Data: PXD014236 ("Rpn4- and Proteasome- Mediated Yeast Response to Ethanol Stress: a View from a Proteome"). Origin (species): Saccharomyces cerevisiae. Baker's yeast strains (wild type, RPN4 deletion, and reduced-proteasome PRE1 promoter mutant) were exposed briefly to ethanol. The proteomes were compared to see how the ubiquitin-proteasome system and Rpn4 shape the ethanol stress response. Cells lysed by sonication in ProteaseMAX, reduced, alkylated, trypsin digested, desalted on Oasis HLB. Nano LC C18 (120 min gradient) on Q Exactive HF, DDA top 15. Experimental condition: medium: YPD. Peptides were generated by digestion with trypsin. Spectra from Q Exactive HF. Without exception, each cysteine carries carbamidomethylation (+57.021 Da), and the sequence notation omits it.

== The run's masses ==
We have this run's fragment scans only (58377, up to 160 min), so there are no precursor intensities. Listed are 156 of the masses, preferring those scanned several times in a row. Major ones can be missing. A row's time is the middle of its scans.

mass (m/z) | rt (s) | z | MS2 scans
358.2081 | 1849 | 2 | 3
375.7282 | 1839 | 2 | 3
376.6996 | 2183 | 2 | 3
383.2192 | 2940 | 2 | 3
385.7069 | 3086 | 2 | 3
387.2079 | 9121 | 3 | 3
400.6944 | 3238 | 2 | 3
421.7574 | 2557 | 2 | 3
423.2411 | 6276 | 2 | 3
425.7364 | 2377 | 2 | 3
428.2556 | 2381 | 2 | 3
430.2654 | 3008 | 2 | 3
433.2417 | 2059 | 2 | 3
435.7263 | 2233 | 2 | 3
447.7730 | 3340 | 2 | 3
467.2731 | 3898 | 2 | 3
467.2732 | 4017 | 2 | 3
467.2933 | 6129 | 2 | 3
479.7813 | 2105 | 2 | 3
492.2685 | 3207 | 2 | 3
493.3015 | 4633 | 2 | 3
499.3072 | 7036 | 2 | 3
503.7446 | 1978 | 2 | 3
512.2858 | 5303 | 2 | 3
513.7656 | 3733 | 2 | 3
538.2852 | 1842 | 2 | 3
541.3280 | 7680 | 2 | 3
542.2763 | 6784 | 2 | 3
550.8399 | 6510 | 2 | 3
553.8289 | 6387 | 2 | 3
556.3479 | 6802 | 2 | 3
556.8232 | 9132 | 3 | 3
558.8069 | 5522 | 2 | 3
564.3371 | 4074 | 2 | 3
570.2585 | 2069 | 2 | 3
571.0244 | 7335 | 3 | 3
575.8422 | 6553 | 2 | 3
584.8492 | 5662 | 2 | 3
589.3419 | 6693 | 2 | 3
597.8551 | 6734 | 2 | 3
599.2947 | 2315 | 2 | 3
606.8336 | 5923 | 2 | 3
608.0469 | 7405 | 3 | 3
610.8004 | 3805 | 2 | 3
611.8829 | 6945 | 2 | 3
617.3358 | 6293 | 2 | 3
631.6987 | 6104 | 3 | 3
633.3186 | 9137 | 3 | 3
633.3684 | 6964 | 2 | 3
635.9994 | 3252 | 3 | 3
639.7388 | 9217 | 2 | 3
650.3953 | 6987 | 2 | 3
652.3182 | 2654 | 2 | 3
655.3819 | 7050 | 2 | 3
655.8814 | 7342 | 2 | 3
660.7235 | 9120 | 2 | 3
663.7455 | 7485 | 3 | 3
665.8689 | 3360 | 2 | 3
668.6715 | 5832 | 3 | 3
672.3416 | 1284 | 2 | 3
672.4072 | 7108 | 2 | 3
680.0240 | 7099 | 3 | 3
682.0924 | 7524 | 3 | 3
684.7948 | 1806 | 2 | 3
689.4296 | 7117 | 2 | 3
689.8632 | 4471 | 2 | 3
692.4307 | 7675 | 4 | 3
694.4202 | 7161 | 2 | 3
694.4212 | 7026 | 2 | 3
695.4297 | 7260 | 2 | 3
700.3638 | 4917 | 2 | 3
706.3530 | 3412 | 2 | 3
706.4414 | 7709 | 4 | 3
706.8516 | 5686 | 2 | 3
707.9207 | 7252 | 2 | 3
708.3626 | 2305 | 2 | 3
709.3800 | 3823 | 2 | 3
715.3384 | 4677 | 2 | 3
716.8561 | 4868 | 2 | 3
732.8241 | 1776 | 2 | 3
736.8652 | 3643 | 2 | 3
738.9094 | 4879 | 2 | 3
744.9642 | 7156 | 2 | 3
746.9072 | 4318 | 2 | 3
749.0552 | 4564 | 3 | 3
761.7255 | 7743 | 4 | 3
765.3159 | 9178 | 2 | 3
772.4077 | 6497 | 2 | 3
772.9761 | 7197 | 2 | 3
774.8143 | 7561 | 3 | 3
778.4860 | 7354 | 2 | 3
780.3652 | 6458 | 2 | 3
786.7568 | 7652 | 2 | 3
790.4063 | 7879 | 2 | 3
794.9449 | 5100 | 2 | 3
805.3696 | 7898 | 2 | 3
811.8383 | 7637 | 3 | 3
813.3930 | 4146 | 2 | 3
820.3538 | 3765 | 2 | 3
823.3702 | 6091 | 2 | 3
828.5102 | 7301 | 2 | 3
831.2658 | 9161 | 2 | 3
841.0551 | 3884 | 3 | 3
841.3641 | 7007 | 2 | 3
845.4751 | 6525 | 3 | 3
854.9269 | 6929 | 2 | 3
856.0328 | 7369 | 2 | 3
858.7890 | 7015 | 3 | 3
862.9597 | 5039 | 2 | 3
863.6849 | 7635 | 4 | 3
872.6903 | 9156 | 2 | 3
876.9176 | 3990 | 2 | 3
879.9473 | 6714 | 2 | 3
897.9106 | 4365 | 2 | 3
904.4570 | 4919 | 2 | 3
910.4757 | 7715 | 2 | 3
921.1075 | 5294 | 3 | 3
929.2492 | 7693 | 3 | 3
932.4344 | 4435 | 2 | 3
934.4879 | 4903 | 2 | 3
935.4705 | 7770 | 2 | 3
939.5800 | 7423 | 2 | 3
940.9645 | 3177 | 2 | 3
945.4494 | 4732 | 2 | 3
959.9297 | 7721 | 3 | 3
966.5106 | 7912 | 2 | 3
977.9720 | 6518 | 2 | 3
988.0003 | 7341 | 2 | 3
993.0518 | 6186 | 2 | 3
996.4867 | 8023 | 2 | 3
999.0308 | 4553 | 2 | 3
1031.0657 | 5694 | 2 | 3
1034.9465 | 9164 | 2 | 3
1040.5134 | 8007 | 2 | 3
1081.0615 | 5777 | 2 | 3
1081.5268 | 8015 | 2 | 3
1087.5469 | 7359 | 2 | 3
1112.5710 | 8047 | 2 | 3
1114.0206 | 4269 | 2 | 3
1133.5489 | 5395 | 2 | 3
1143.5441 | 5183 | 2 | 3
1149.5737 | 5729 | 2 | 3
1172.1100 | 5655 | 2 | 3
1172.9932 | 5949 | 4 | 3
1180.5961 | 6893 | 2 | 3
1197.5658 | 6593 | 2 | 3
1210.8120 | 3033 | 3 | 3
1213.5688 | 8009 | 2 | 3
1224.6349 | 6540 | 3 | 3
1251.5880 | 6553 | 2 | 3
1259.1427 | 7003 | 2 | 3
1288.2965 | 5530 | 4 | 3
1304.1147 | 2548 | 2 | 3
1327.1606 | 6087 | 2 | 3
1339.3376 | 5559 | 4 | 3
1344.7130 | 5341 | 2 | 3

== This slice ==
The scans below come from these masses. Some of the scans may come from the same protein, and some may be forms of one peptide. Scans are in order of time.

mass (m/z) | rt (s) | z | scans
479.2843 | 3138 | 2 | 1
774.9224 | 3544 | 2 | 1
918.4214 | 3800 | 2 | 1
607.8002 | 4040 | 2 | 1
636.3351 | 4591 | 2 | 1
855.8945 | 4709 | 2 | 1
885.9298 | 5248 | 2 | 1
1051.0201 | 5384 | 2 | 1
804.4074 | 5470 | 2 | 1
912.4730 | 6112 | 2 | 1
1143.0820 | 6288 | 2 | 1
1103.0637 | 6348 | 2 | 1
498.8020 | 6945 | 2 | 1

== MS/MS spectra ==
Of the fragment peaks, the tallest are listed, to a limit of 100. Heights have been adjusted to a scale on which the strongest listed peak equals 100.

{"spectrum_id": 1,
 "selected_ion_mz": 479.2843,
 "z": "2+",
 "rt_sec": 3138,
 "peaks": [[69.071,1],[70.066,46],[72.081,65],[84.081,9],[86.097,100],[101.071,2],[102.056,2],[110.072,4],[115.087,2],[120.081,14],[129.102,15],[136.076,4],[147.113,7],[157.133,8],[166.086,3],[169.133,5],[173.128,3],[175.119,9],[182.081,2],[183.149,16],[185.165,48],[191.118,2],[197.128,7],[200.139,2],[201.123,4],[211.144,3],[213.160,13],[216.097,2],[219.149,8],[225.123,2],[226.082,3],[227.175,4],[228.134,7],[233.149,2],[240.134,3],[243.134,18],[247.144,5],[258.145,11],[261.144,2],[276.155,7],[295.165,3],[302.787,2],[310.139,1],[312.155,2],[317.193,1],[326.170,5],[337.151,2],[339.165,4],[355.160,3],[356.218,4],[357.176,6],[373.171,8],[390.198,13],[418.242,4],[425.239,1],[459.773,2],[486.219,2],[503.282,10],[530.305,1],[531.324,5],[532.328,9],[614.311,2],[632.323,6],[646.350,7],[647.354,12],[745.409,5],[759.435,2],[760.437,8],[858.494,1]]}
Peptide call: VLLELNEK
Conf.: very strong, 99%
Alternatives: none in contention
Peak assignments: 86.097 immonium L/I | 72.081 immonium V | 185.165 a2 | 243.134 int LE | 129.102 y1-H2O | 213.160 b2 | 390.198 y3 | 258.145 y2-H2O | 503.282 y4 | 84.081 immonium K-NH3 | 373.171 y3-NH3 | 276.155 y2 | 147.113 y1 | 228.134 int LN | 357.176 int ELN | 632.323 y5 | 745.409 y6 | 227.175 int LL | 339.165 int ELN-H2O | 356.218 int LLE | 102.056 immonium E | 614.311 y5-H2O | 200.139 int LN-CO | 225.123 int LE-H2O | 486.219 int ELNE | 858.494 y7

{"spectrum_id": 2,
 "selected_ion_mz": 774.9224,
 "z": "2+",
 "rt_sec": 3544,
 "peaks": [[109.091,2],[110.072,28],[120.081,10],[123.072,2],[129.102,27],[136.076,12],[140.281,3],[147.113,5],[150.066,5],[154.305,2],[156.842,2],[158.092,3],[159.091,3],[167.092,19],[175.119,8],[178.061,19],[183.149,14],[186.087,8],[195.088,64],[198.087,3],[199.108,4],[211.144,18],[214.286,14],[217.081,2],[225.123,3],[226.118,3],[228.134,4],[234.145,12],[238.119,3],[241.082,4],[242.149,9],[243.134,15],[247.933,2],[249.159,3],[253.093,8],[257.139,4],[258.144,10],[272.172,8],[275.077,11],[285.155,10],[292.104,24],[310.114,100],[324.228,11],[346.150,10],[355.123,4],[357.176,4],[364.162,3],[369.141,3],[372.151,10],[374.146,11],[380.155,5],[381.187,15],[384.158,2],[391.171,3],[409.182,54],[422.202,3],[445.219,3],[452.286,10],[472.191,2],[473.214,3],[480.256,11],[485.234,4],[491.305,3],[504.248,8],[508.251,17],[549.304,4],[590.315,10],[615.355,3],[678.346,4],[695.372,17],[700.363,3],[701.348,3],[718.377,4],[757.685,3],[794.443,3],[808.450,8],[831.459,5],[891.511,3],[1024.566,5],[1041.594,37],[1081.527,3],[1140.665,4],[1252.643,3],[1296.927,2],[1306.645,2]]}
Peptide call: GHDVVPLLQNEISK
Conf.: very strong, 99%
Alternatives: none in contention
Peak assignments: 310.114 b3 | 195.088 b2 | 409.182 b4 | 1041.594 y9 | 110.072 immonium H | 129.102 y1-H2O | 292.104 b3-H2O | 167.092 a2 | 211.144 int PL | 695.372 int PLLQNE | 508.251 b5 | 381.187 a4 | 243.134 int EI | 183.149 int PL-CO | 234.145 y2 | 324.228 int PLL | 480.256 a5 | 372.151 int QNE | 452.286 int PLLQ | 590.315 y5 | 242.149 int LQ | 253.093 int HD | 147.113 y1 | 1024.566 y9-NH3 | 357.176 int NEI | 485.234 int LQNE | 1140.665 y10 | 391.171 b4-H2O | 701.348 y6-NH3 | 225.123 int EI-H2O | 700.363 y6-H2O

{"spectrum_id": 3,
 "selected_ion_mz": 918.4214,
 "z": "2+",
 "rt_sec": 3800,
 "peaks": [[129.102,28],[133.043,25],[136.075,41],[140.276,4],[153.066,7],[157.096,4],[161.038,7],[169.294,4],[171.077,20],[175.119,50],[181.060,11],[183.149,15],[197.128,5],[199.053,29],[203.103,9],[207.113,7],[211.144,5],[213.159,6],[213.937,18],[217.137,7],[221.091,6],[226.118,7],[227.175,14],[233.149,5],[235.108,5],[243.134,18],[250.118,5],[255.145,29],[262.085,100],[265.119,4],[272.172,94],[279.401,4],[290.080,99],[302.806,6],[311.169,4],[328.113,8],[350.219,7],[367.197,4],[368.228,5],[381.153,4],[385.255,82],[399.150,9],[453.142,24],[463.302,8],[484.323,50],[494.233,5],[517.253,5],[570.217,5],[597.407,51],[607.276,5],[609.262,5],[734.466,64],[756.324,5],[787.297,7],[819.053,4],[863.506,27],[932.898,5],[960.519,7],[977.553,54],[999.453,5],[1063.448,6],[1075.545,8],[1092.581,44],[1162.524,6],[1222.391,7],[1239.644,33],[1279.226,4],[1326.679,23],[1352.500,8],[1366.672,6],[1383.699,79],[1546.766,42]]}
Peptide call: CEYGSFDNEHLVLPR
Conf.: very strong, 99%
Alternatives: none in contention
Peak assignments: 262.085 a2 | 290.080 b2 | 272.172 y2 | 385.255 y3 | 1383.699 y12 | 734.466 y6 | 977.553 y8 | 597.407 y5 | 175.119 y1 | 484.323 y4 | 1092.581 y9 | 1546.766 y13 | 136.075 immonium Y | 1239.644 y10 | 255.145 y2-NH3 | 863.506 y7 | 133.043 a1 | 453.142 b3 | 1326.679 y11 | 183.149 int LP-CO | 463.302 int HLVL | 1075.545 y9-NH3 | 350.219 int HLV | 207.113 int SF-CO | 960.519 y8-NH3 | 1366.672 y12-NH3 | 213.159 int LV | 221.091 int YG | 368.228 y3-NH3 | 211.144 int LP | 235.108 int SF | 494.233 int NEHL | 381.153 int NEH

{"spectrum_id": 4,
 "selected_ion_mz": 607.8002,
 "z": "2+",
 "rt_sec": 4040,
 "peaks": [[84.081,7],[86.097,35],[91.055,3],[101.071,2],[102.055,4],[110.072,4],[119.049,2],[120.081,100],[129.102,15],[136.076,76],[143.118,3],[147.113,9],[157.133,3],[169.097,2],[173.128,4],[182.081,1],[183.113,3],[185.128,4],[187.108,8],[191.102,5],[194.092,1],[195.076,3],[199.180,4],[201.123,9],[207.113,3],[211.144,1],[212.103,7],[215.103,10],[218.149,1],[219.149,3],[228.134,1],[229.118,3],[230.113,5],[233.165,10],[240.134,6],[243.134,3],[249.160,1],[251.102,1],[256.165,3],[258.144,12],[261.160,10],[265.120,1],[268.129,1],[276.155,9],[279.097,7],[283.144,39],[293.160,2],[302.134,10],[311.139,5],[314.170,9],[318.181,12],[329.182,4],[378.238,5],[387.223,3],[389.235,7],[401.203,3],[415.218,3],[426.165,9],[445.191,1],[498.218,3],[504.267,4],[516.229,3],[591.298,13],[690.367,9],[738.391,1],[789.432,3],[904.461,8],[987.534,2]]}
Peptide call: FYDVVSDIEK
Conf.: very strong, 99%
Alternatives: none in contention
Peak assignments: 120.081 immonium F | 136.076 immonium Y | 283.144 a2 | 86.097 immonium L/I | 129.102 y1-H2O | 591.298 y5 | 258.144 y2-H2O | 215.103 int DV | 302.134 int VSD | 147.113 y1 | 426.165 b3 | 314.170 int DVV | 201.123 int DI-CO | 690.367 y6 | 276.155 y2 | 904.461 y8 | 187.108 int VS | 84.081 immonium K-NH3 | 389.235 y3 | 279.097 int YD | 311.139 b2 | 504.267 y4 | 102.055 immonium E | 243.134 int IE | 789.432 y7 | 401.203 int DVVS | 229.118 int DI | 415.218 int VSDI | 169.097 int VS-H2O | 251.102 int YD-CO | 445.191 int SDIE

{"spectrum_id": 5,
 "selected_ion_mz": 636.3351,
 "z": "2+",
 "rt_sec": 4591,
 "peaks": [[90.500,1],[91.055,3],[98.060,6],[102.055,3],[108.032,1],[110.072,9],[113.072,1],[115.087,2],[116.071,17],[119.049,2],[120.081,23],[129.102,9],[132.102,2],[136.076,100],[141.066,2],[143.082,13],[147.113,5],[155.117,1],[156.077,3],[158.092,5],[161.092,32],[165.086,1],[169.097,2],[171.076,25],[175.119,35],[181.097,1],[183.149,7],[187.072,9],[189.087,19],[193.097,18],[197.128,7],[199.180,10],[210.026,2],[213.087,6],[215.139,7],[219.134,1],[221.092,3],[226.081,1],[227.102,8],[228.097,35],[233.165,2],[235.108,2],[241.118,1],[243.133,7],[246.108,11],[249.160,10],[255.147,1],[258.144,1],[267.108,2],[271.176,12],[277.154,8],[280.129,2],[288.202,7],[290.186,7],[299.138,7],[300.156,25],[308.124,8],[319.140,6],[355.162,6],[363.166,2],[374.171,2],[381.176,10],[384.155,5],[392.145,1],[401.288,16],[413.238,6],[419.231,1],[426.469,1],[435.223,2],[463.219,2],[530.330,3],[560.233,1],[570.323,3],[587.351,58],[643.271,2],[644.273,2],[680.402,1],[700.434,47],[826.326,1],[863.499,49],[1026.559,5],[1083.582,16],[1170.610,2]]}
Peptide call: TSGYYLGELLR
Conf.: very strong, 99%
Alternatives: none in contention
Peak assignments: 136.076 immonium Y | 587.351 y5 | 863.499 y7 | 700.434 y6 | 175.119 y1 | 228.097 b3-H2O | 161.092 a2 | 171.076 b2-H2O | 300.156 int LGE | 189.087 b2 | 193.097 int GY-CO | 1083.582 y9 | 401.288 y3 | 271.176 y2-NH3 | 246.108 b3 | 249.160 int YL-CO | 187.072 int GE | 277.154 int YL | 308.124 int SGY | 243.133 int EL | 288.202 y2 | 215.139 int EL-CO | 413.238 int LGEL | 158.092 y1-NH3 | 1026.559 y8 | 384.155 int GYY | 221.092 int GY | 570.323 y5-NH3 | 102.055 immonium E | 530.330 y4 | 463.219 int YLGE | 1170.610 y10

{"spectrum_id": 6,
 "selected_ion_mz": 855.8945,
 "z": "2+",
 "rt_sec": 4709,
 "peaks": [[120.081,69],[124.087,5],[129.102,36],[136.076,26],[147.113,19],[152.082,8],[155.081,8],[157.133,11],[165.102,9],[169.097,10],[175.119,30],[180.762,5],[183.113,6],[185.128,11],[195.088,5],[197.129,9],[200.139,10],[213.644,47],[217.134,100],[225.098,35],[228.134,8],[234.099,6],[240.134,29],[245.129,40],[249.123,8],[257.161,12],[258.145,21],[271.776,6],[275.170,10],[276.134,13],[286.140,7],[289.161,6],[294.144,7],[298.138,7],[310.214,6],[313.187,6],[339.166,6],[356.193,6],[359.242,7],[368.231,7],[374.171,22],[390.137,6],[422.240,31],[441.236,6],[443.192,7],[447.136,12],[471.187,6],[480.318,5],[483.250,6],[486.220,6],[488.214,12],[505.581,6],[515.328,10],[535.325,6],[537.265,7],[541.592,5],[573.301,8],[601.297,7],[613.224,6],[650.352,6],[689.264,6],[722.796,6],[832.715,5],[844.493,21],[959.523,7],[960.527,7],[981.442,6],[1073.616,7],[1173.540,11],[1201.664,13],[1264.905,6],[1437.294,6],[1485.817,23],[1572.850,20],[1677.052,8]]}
Peptide call: PFENLEDTDDIFQK
Conf.: very strong, 99%
Alternatives: none in contention
Peak assignments: 217.134 a2 | 120.081 immonium F | 245.129 b2 | 129.102 y1-H2O | 422.240 y3 | 374.171 b3 | 258.145 y2-NH3 | 147.113 y1 | 447.136 int DTDD | 257.161 y2-H2O | 488.214 b4 | 275.170 y2 | 573.301 a5 | 601.297 b5 | 650.352 y5 | 486.220 int ENLE | 471.187 b4-NH3 | 535.325 y4

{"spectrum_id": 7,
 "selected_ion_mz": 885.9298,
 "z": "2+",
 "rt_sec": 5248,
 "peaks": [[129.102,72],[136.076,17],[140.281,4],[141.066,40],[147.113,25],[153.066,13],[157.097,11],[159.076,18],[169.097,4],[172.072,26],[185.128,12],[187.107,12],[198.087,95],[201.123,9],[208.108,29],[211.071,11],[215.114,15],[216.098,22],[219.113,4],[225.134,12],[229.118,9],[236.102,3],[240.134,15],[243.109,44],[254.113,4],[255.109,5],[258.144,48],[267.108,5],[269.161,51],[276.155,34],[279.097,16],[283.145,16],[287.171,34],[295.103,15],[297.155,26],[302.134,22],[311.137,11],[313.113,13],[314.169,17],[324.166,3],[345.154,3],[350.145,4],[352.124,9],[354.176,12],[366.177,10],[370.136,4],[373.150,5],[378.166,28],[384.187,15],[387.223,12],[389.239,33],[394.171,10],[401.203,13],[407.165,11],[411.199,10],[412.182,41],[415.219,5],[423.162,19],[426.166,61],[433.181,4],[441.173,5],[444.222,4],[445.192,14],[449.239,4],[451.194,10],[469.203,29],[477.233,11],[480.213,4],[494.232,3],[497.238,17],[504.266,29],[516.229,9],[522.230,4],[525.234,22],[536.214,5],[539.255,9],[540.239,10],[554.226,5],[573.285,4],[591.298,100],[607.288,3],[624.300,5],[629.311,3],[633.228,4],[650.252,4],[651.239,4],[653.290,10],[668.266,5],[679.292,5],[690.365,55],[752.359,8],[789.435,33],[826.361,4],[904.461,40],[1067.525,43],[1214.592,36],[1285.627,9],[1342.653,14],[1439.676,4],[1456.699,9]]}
Compared with scan 4, this peptide measures about 556.26 Da heavier. Recurring here: that scan's y1, y2, y3, y4, y5, y6, y7 and y8.
Peptide call: GTGVNGAFYDVVSDIEK
Conf.: very strong, 99%
Alternatives: none in contention
Peak assignments: 591.298 y5 | 198.087 b3-H2O | 129.102 y1-H2O | 426.166 int FYD | 690.365 y6 | 258.144 y2-H2O | 243.109 int NGA | 1067.525 y9 | 412.182 b5-NH3 | 141.066 b2-H2O | 904.461 y8 | 1214.592 y10 | 276.155 y2 | 789.435 y7 | 389.239 y3 | 504.266 y4 | 469.203 b6-NH3 | 378.166 int YDV | 172.072 int NG | 297.155 b4-H2O | 147.113 y1 | 525.234 int FYDV | 216.098 b3 | 302.134 int VSD | 159.076 b2 | 314.169 int DVV | 136.076 immonium Y | 283.145 int FY-CO | 279.097 int YD | 1342.653 y12 | 445.192 int SDIE | 401.203 int DVVS | 187.107 int VS | 157.097 int GV | 311.137 int FY | 477.233 int YDVV | 540.239 b7-NH3 | 411.199 b5-H2O | 229.118 int DI | 1285.627 y11 | 201.123 int DI-CO | 539.255 b7-H2O | 1456.699 y13 | 415.219 int VSDI | 573.285 y5-H2O | 169.097 int VS-H2O | 1439.676 y13-NH3 | 219.113 int AF | 444.222 y8-NH3++

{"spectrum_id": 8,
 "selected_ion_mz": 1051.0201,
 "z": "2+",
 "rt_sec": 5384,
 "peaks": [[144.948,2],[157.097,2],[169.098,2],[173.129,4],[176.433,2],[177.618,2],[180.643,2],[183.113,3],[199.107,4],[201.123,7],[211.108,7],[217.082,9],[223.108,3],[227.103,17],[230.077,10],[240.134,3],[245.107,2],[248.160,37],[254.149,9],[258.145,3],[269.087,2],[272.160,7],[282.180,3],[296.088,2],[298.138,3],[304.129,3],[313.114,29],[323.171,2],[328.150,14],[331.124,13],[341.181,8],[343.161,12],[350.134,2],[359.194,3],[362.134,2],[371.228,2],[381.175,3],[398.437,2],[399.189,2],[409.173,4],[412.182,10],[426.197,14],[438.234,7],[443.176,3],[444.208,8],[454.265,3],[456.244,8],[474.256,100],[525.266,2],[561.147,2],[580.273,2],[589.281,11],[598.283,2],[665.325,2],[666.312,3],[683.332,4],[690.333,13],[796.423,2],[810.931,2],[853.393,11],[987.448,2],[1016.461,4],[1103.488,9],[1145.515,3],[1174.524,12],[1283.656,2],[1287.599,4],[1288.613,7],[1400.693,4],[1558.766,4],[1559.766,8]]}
Peptide call: INDTVGTLIASYYTDPETK
Conf.: very strong, 99%
Alternatives: none in contention
Peak assignments: 474.256 y4 | 248.160 y2 | 313.114 int NDT-H2O | 227.103 int PE | 426.197 b4-H2O | 328.150 int PET | 331.124 int NDT | 690.333 y6 | 343.161 b3 | 1174.524 y10 | 589.281 y5 | 853.393 y7 | 230.077 int ND | 217.082 int DT | 254.149 int GTL-H2O | 1103.488 y9 | 456.244 y4-H2O | 444.208 b4 | 201.123 int TV | 211.108 b2-NH3 | 272.160 int GTL | 1287.599 y11 | 1016.461 y8 | 1558.766 y14 | 199.107 int PE-CO | 683.332 b7-H2O | 173.129 int TV-CO | 1400.693 y12 | 359.194 y3-H2O | 240.134 int TVG-H2O | 258.145 int TVG | 183.113 int TV-H2O | 443.176 int TDPE | 525.266 b5-H2O | 371.228 int VGTL | 157.097 int VG | 796.423 b8-H2O

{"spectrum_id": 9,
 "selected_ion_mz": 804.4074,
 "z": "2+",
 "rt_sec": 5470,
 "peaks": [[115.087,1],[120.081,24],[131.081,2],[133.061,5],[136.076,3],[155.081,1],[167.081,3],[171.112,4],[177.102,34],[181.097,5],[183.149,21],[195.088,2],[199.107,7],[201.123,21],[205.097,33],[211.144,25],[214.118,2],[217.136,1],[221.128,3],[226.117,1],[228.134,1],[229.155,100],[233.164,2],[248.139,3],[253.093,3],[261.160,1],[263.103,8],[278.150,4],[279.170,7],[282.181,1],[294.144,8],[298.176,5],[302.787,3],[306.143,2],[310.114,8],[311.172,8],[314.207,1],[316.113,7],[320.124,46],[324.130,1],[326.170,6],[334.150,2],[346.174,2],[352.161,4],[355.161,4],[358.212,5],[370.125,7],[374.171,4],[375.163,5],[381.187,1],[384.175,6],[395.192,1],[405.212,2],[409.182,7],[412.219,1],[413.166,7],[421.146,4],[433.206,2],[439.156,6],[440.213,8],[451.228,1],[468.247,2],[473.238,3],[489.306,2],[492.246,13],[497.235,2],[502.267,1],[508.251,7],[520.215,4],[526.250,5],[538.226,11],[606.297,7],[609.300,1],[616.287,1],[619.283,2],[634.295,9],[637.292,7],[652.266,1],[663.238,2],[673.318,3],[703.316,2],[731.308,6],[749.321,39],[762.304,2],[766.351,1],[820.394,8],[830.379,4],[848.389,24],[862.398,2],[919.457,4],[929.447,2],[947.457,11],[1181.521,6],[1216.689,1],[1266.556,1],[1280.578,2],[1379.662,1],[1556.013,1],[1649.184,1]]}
Peptide call: GFDIPNVEGHDVVPL
Conf.: strong, 95%
Alternatives: none in contention
Peak assignments: 229.155 y2 | 320.124 b3 | 177.102 a2 | 205.097 b2 | 211.144 y2-H2O | 120.081 immonium F | 634.295 int PNVEGH | 311.172 int PNV | 310.114 int GHD | 440.213 int DIPN | 409.182 int GHDV | 326.170 int DIP | 439.156 int EGHD | 1181.521 b11 | 352.161 int HDV | 473.238 int FDIP | 1280.578 b12 | 497.235 int PNVEG | 405.212 a4 | 929.447 b9 | 433.206 b4 | 451.228 int HDVV | 324.130 int EGH | 1379.662 b13

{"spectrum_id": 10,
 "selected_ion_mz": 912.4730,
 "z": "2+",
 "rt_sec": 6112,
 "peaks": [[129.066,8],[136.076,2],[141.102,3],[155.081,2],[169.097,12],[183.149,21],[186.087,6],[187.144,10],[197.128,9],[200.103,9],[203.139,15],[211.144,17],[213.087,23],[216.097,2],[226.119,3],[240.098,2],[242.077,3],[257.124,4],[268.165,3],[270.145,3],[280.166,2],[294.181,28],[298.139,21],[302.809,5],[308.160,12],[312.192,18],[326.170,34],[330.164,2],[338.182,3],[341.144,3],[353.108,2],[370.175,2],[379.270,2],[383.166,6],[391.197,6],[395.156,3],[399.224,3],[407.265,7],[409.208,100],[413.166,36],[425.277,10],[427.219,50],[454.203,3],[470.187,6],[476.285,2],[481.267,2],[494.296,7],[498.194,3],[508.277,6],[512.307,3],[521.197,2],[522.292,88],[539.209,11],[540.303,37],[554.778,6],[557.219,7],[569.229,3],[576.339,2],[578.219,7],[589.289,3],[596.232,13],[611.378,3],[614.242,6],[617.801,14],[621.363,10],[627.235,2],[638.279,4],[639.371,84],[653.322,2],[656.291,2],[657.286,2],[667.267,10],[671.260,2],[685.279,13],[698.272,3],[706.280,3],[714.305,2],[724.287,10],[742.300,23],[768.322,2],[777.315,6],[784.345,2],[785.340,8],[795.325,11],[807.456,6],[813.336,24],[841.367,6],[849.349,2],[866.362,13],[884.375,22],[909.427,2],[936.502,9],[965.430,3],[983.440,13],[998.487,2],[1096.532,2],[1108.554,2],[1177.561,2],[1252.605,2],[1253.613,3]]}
Peptide call: DPITIVPAEDGSGAGAAVIA
Conf.: very strong, 99%
Alternatives: none in contention
Peak assignments: 409.208 b4-H2O | 522.292 b5-H2O | 639.371 b6 | 427.219 b4 | 540.303 b5 | 413.166 int PAED | 326.170 b3 | 294.181 int PIT-H2O | 213.087 b2 | 183.149 int PI-CO | 298.139 int PAE | 312.192 int PIT | 211.144 int PI | 203.139 y2 | 308.160 b3-H2O | 169.097 int PA | 621.363 b6-H2O | 425.277 int PITI | 197.128 int VP | 200.103 int AGA | 936.502 b9 | 129.066 int GA | 557.219 int PAEDGS | 470.187 int PAEDG | 186.087 int GAG | 807.456 b8 | 257.124 int GAGA | 512.307 a5 | 1253.613 b13 13C | 141.102 int PA-CO | 399.224 a4 | 611.378 a6 | 268.165 int VPA | 216.097 int SGA | 1252.605 b13 | 1108.554 b11

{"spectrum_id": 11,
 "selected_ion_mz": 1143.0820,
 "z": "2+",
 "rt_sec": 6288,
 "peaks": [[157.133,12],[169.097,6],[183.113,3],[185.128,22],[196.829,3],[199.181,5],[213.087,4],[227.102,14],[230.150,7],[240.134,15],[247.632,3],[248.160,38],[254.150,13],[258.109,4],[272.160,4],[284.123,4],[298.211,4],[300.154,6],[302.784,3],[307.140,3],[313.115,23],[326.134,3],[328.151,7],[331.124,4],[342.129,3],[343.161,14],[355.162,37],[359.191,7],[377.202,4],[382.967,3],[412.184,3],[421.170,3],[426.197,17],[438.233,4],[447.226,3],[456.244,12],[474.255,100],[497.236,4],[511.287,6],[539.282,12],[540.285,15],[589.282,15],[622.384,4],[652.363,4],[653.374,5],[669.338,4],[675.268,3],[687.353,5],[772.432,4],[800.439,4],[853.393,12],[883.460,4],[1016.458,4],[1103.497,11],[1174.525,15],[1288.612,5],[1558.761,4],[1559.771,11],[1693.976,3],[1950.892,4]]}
Against scan 8, the neutral mass is about 184.12 Da heavier. The peaks in common include scan 8's y2, y4, y5, y7, y8, y9, y10 and y14.
Peptide call: ALINDTVGTLIASYYTDPETK
Conf.: very strong, 99%
Alternatives: none in contention
Peak assignments: 474.255 y4 | 248.160 y2 | 313.115 int NDT-H2O | 185.128 b2 | 1174.525 y10 | 589.282 y5 | 227.102 int PE | 343.161 int IND | 254.150 int GTL-H2O | 157.133 a2 | 456.244 y4-H2O | 853.393 y7 | 1103.497 y9 | 230.150 y2-H2O | 328.151 int PET | 359.191 y3-H2O | 298.211 b3 | 1558.761 y14 | 1016.458 y8 | 331.124 int NDT | 272.160 int GTL | 213.087 int DP | 377.202 y3 | 342.129 int DPE

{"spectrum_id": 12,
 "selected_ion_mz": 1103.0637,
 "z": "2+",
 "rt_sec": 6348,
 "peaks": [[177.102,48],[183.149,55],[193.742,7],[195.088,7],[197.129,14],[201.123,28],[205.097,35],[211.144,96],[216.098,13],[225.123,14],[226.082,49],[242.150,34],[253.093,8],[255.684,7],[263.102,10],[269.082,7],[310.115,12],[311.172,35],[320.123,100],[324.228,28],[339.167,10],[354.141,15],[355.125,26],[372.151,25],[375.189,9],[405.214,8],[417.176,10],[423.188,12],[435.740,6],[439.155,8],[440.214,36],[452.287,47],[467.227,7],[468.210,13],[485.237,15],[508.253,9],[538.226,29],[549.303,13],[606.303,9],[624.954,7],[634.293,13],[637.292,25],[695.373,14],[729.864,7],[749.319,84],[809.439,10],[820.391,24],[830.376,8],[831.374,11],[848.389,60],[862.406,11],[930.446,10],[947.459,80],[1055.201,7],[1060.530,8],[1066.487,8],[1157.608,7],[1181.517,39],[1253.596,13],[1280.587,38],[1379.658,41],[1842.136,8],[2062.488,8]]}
Against scan 9, the neutral mass is about 597.31 Da heavier. Recurring here: that scan's b2, b3, b11, b12 and b13.
Peptide call: GFDIPNVEGHDVVPLLQNEI
Conf.: strong, 85%
Alternatives: none in contention
Peak assignments: 320.123 b3 | 177.102 a2 | 452.287 int PLLQ | 1379.658 b13 | 1181.517 b11 | 1280.587 b12 | 440.214 int DIPN | 205.097 b2 | 311.172 int PNV | 324.228 int PLL | 372.151 int QNE | 354.141 int QNE-H2O | 485.237 y4-H2O | 695.373 int PLLQNE | 634.293 int PNVEGH | 310.115 int GHD | 809.439 y7-NH3 | 375.189 y3 | 1066.487 b10 | 439.155 int EGHD

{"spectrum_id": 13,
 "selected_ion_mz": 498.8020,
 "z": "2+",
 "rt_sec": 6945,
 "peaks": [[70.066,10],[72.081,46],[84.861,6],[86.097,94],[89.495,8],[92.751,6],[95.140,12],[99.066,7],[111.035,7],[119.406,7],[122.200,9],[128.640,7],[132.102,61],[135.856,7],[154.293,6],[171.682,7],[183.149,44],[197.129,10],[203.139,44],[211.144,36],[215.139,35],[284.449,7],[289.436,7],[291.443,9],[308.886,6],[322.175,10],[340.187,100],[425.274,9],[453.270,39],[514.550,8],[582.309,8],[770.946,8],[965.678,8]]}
Peptide call: ELPIEIVAL
Conf.: strong, 95%
Alternatives: none in contention
Peak assignments: 340.187 b3 | 86.097 immonium L/I | 132.102 y1 | 72.081 immonium V | 203.139 y2 | 183.149 int LP-CO | 453.270 b4 | 211.144 int LP | 215.139 a2 | 70.066 immonium P | 322.175 b3-H2O | 425.274 a4 | 582.309 b5

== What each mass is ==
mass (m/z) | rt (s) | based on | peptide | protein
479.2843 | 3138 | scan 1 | VLLELNEK | HXK1
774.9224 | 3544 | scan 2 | GHDVVPLLQNEISK | HXK1
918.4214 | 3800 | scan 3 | CEYGSFDNEHLVLPR | HXK1
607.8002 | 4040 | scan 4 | FYDVVSDIEK | HXK1
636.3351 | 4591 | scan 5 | TSGYYLGELLR | HXK1
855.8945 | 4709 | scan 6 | PFENLEDTDDIFQK | HXK1
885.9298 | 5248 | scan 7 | GTGVNGAFYDVVSDIEK | HXK1
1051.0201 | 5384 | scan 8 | INDTVGTLIASYYTDPETK | HXK1
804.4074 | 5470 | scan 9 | GFDIPNVEGHDVVPL | HXK1
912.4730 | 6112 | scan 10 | DPITIVPAEDGSGAGAAVIA | HXK1
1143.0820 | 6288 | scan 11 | ALINDTVGTLIASYYTDPETK | HXK1
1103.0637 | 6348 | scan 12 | GFDIPNVEGHDVVPLLQNEI | HXK1
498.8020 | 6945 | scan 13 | ELPIEIVAL | HXK1

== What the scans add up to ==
- Scans 1, 2, 3, 4, 5, 6, 7, 8, 9, 10, 11, 12 and 13: 13 peptides of Hexokinase-1 (HXK1, P04806). These scans cover residues 177-198, 200-227, 233-249, 268-282, 305-315, 317-324, 354-367 and 448-467 of its 485 residues.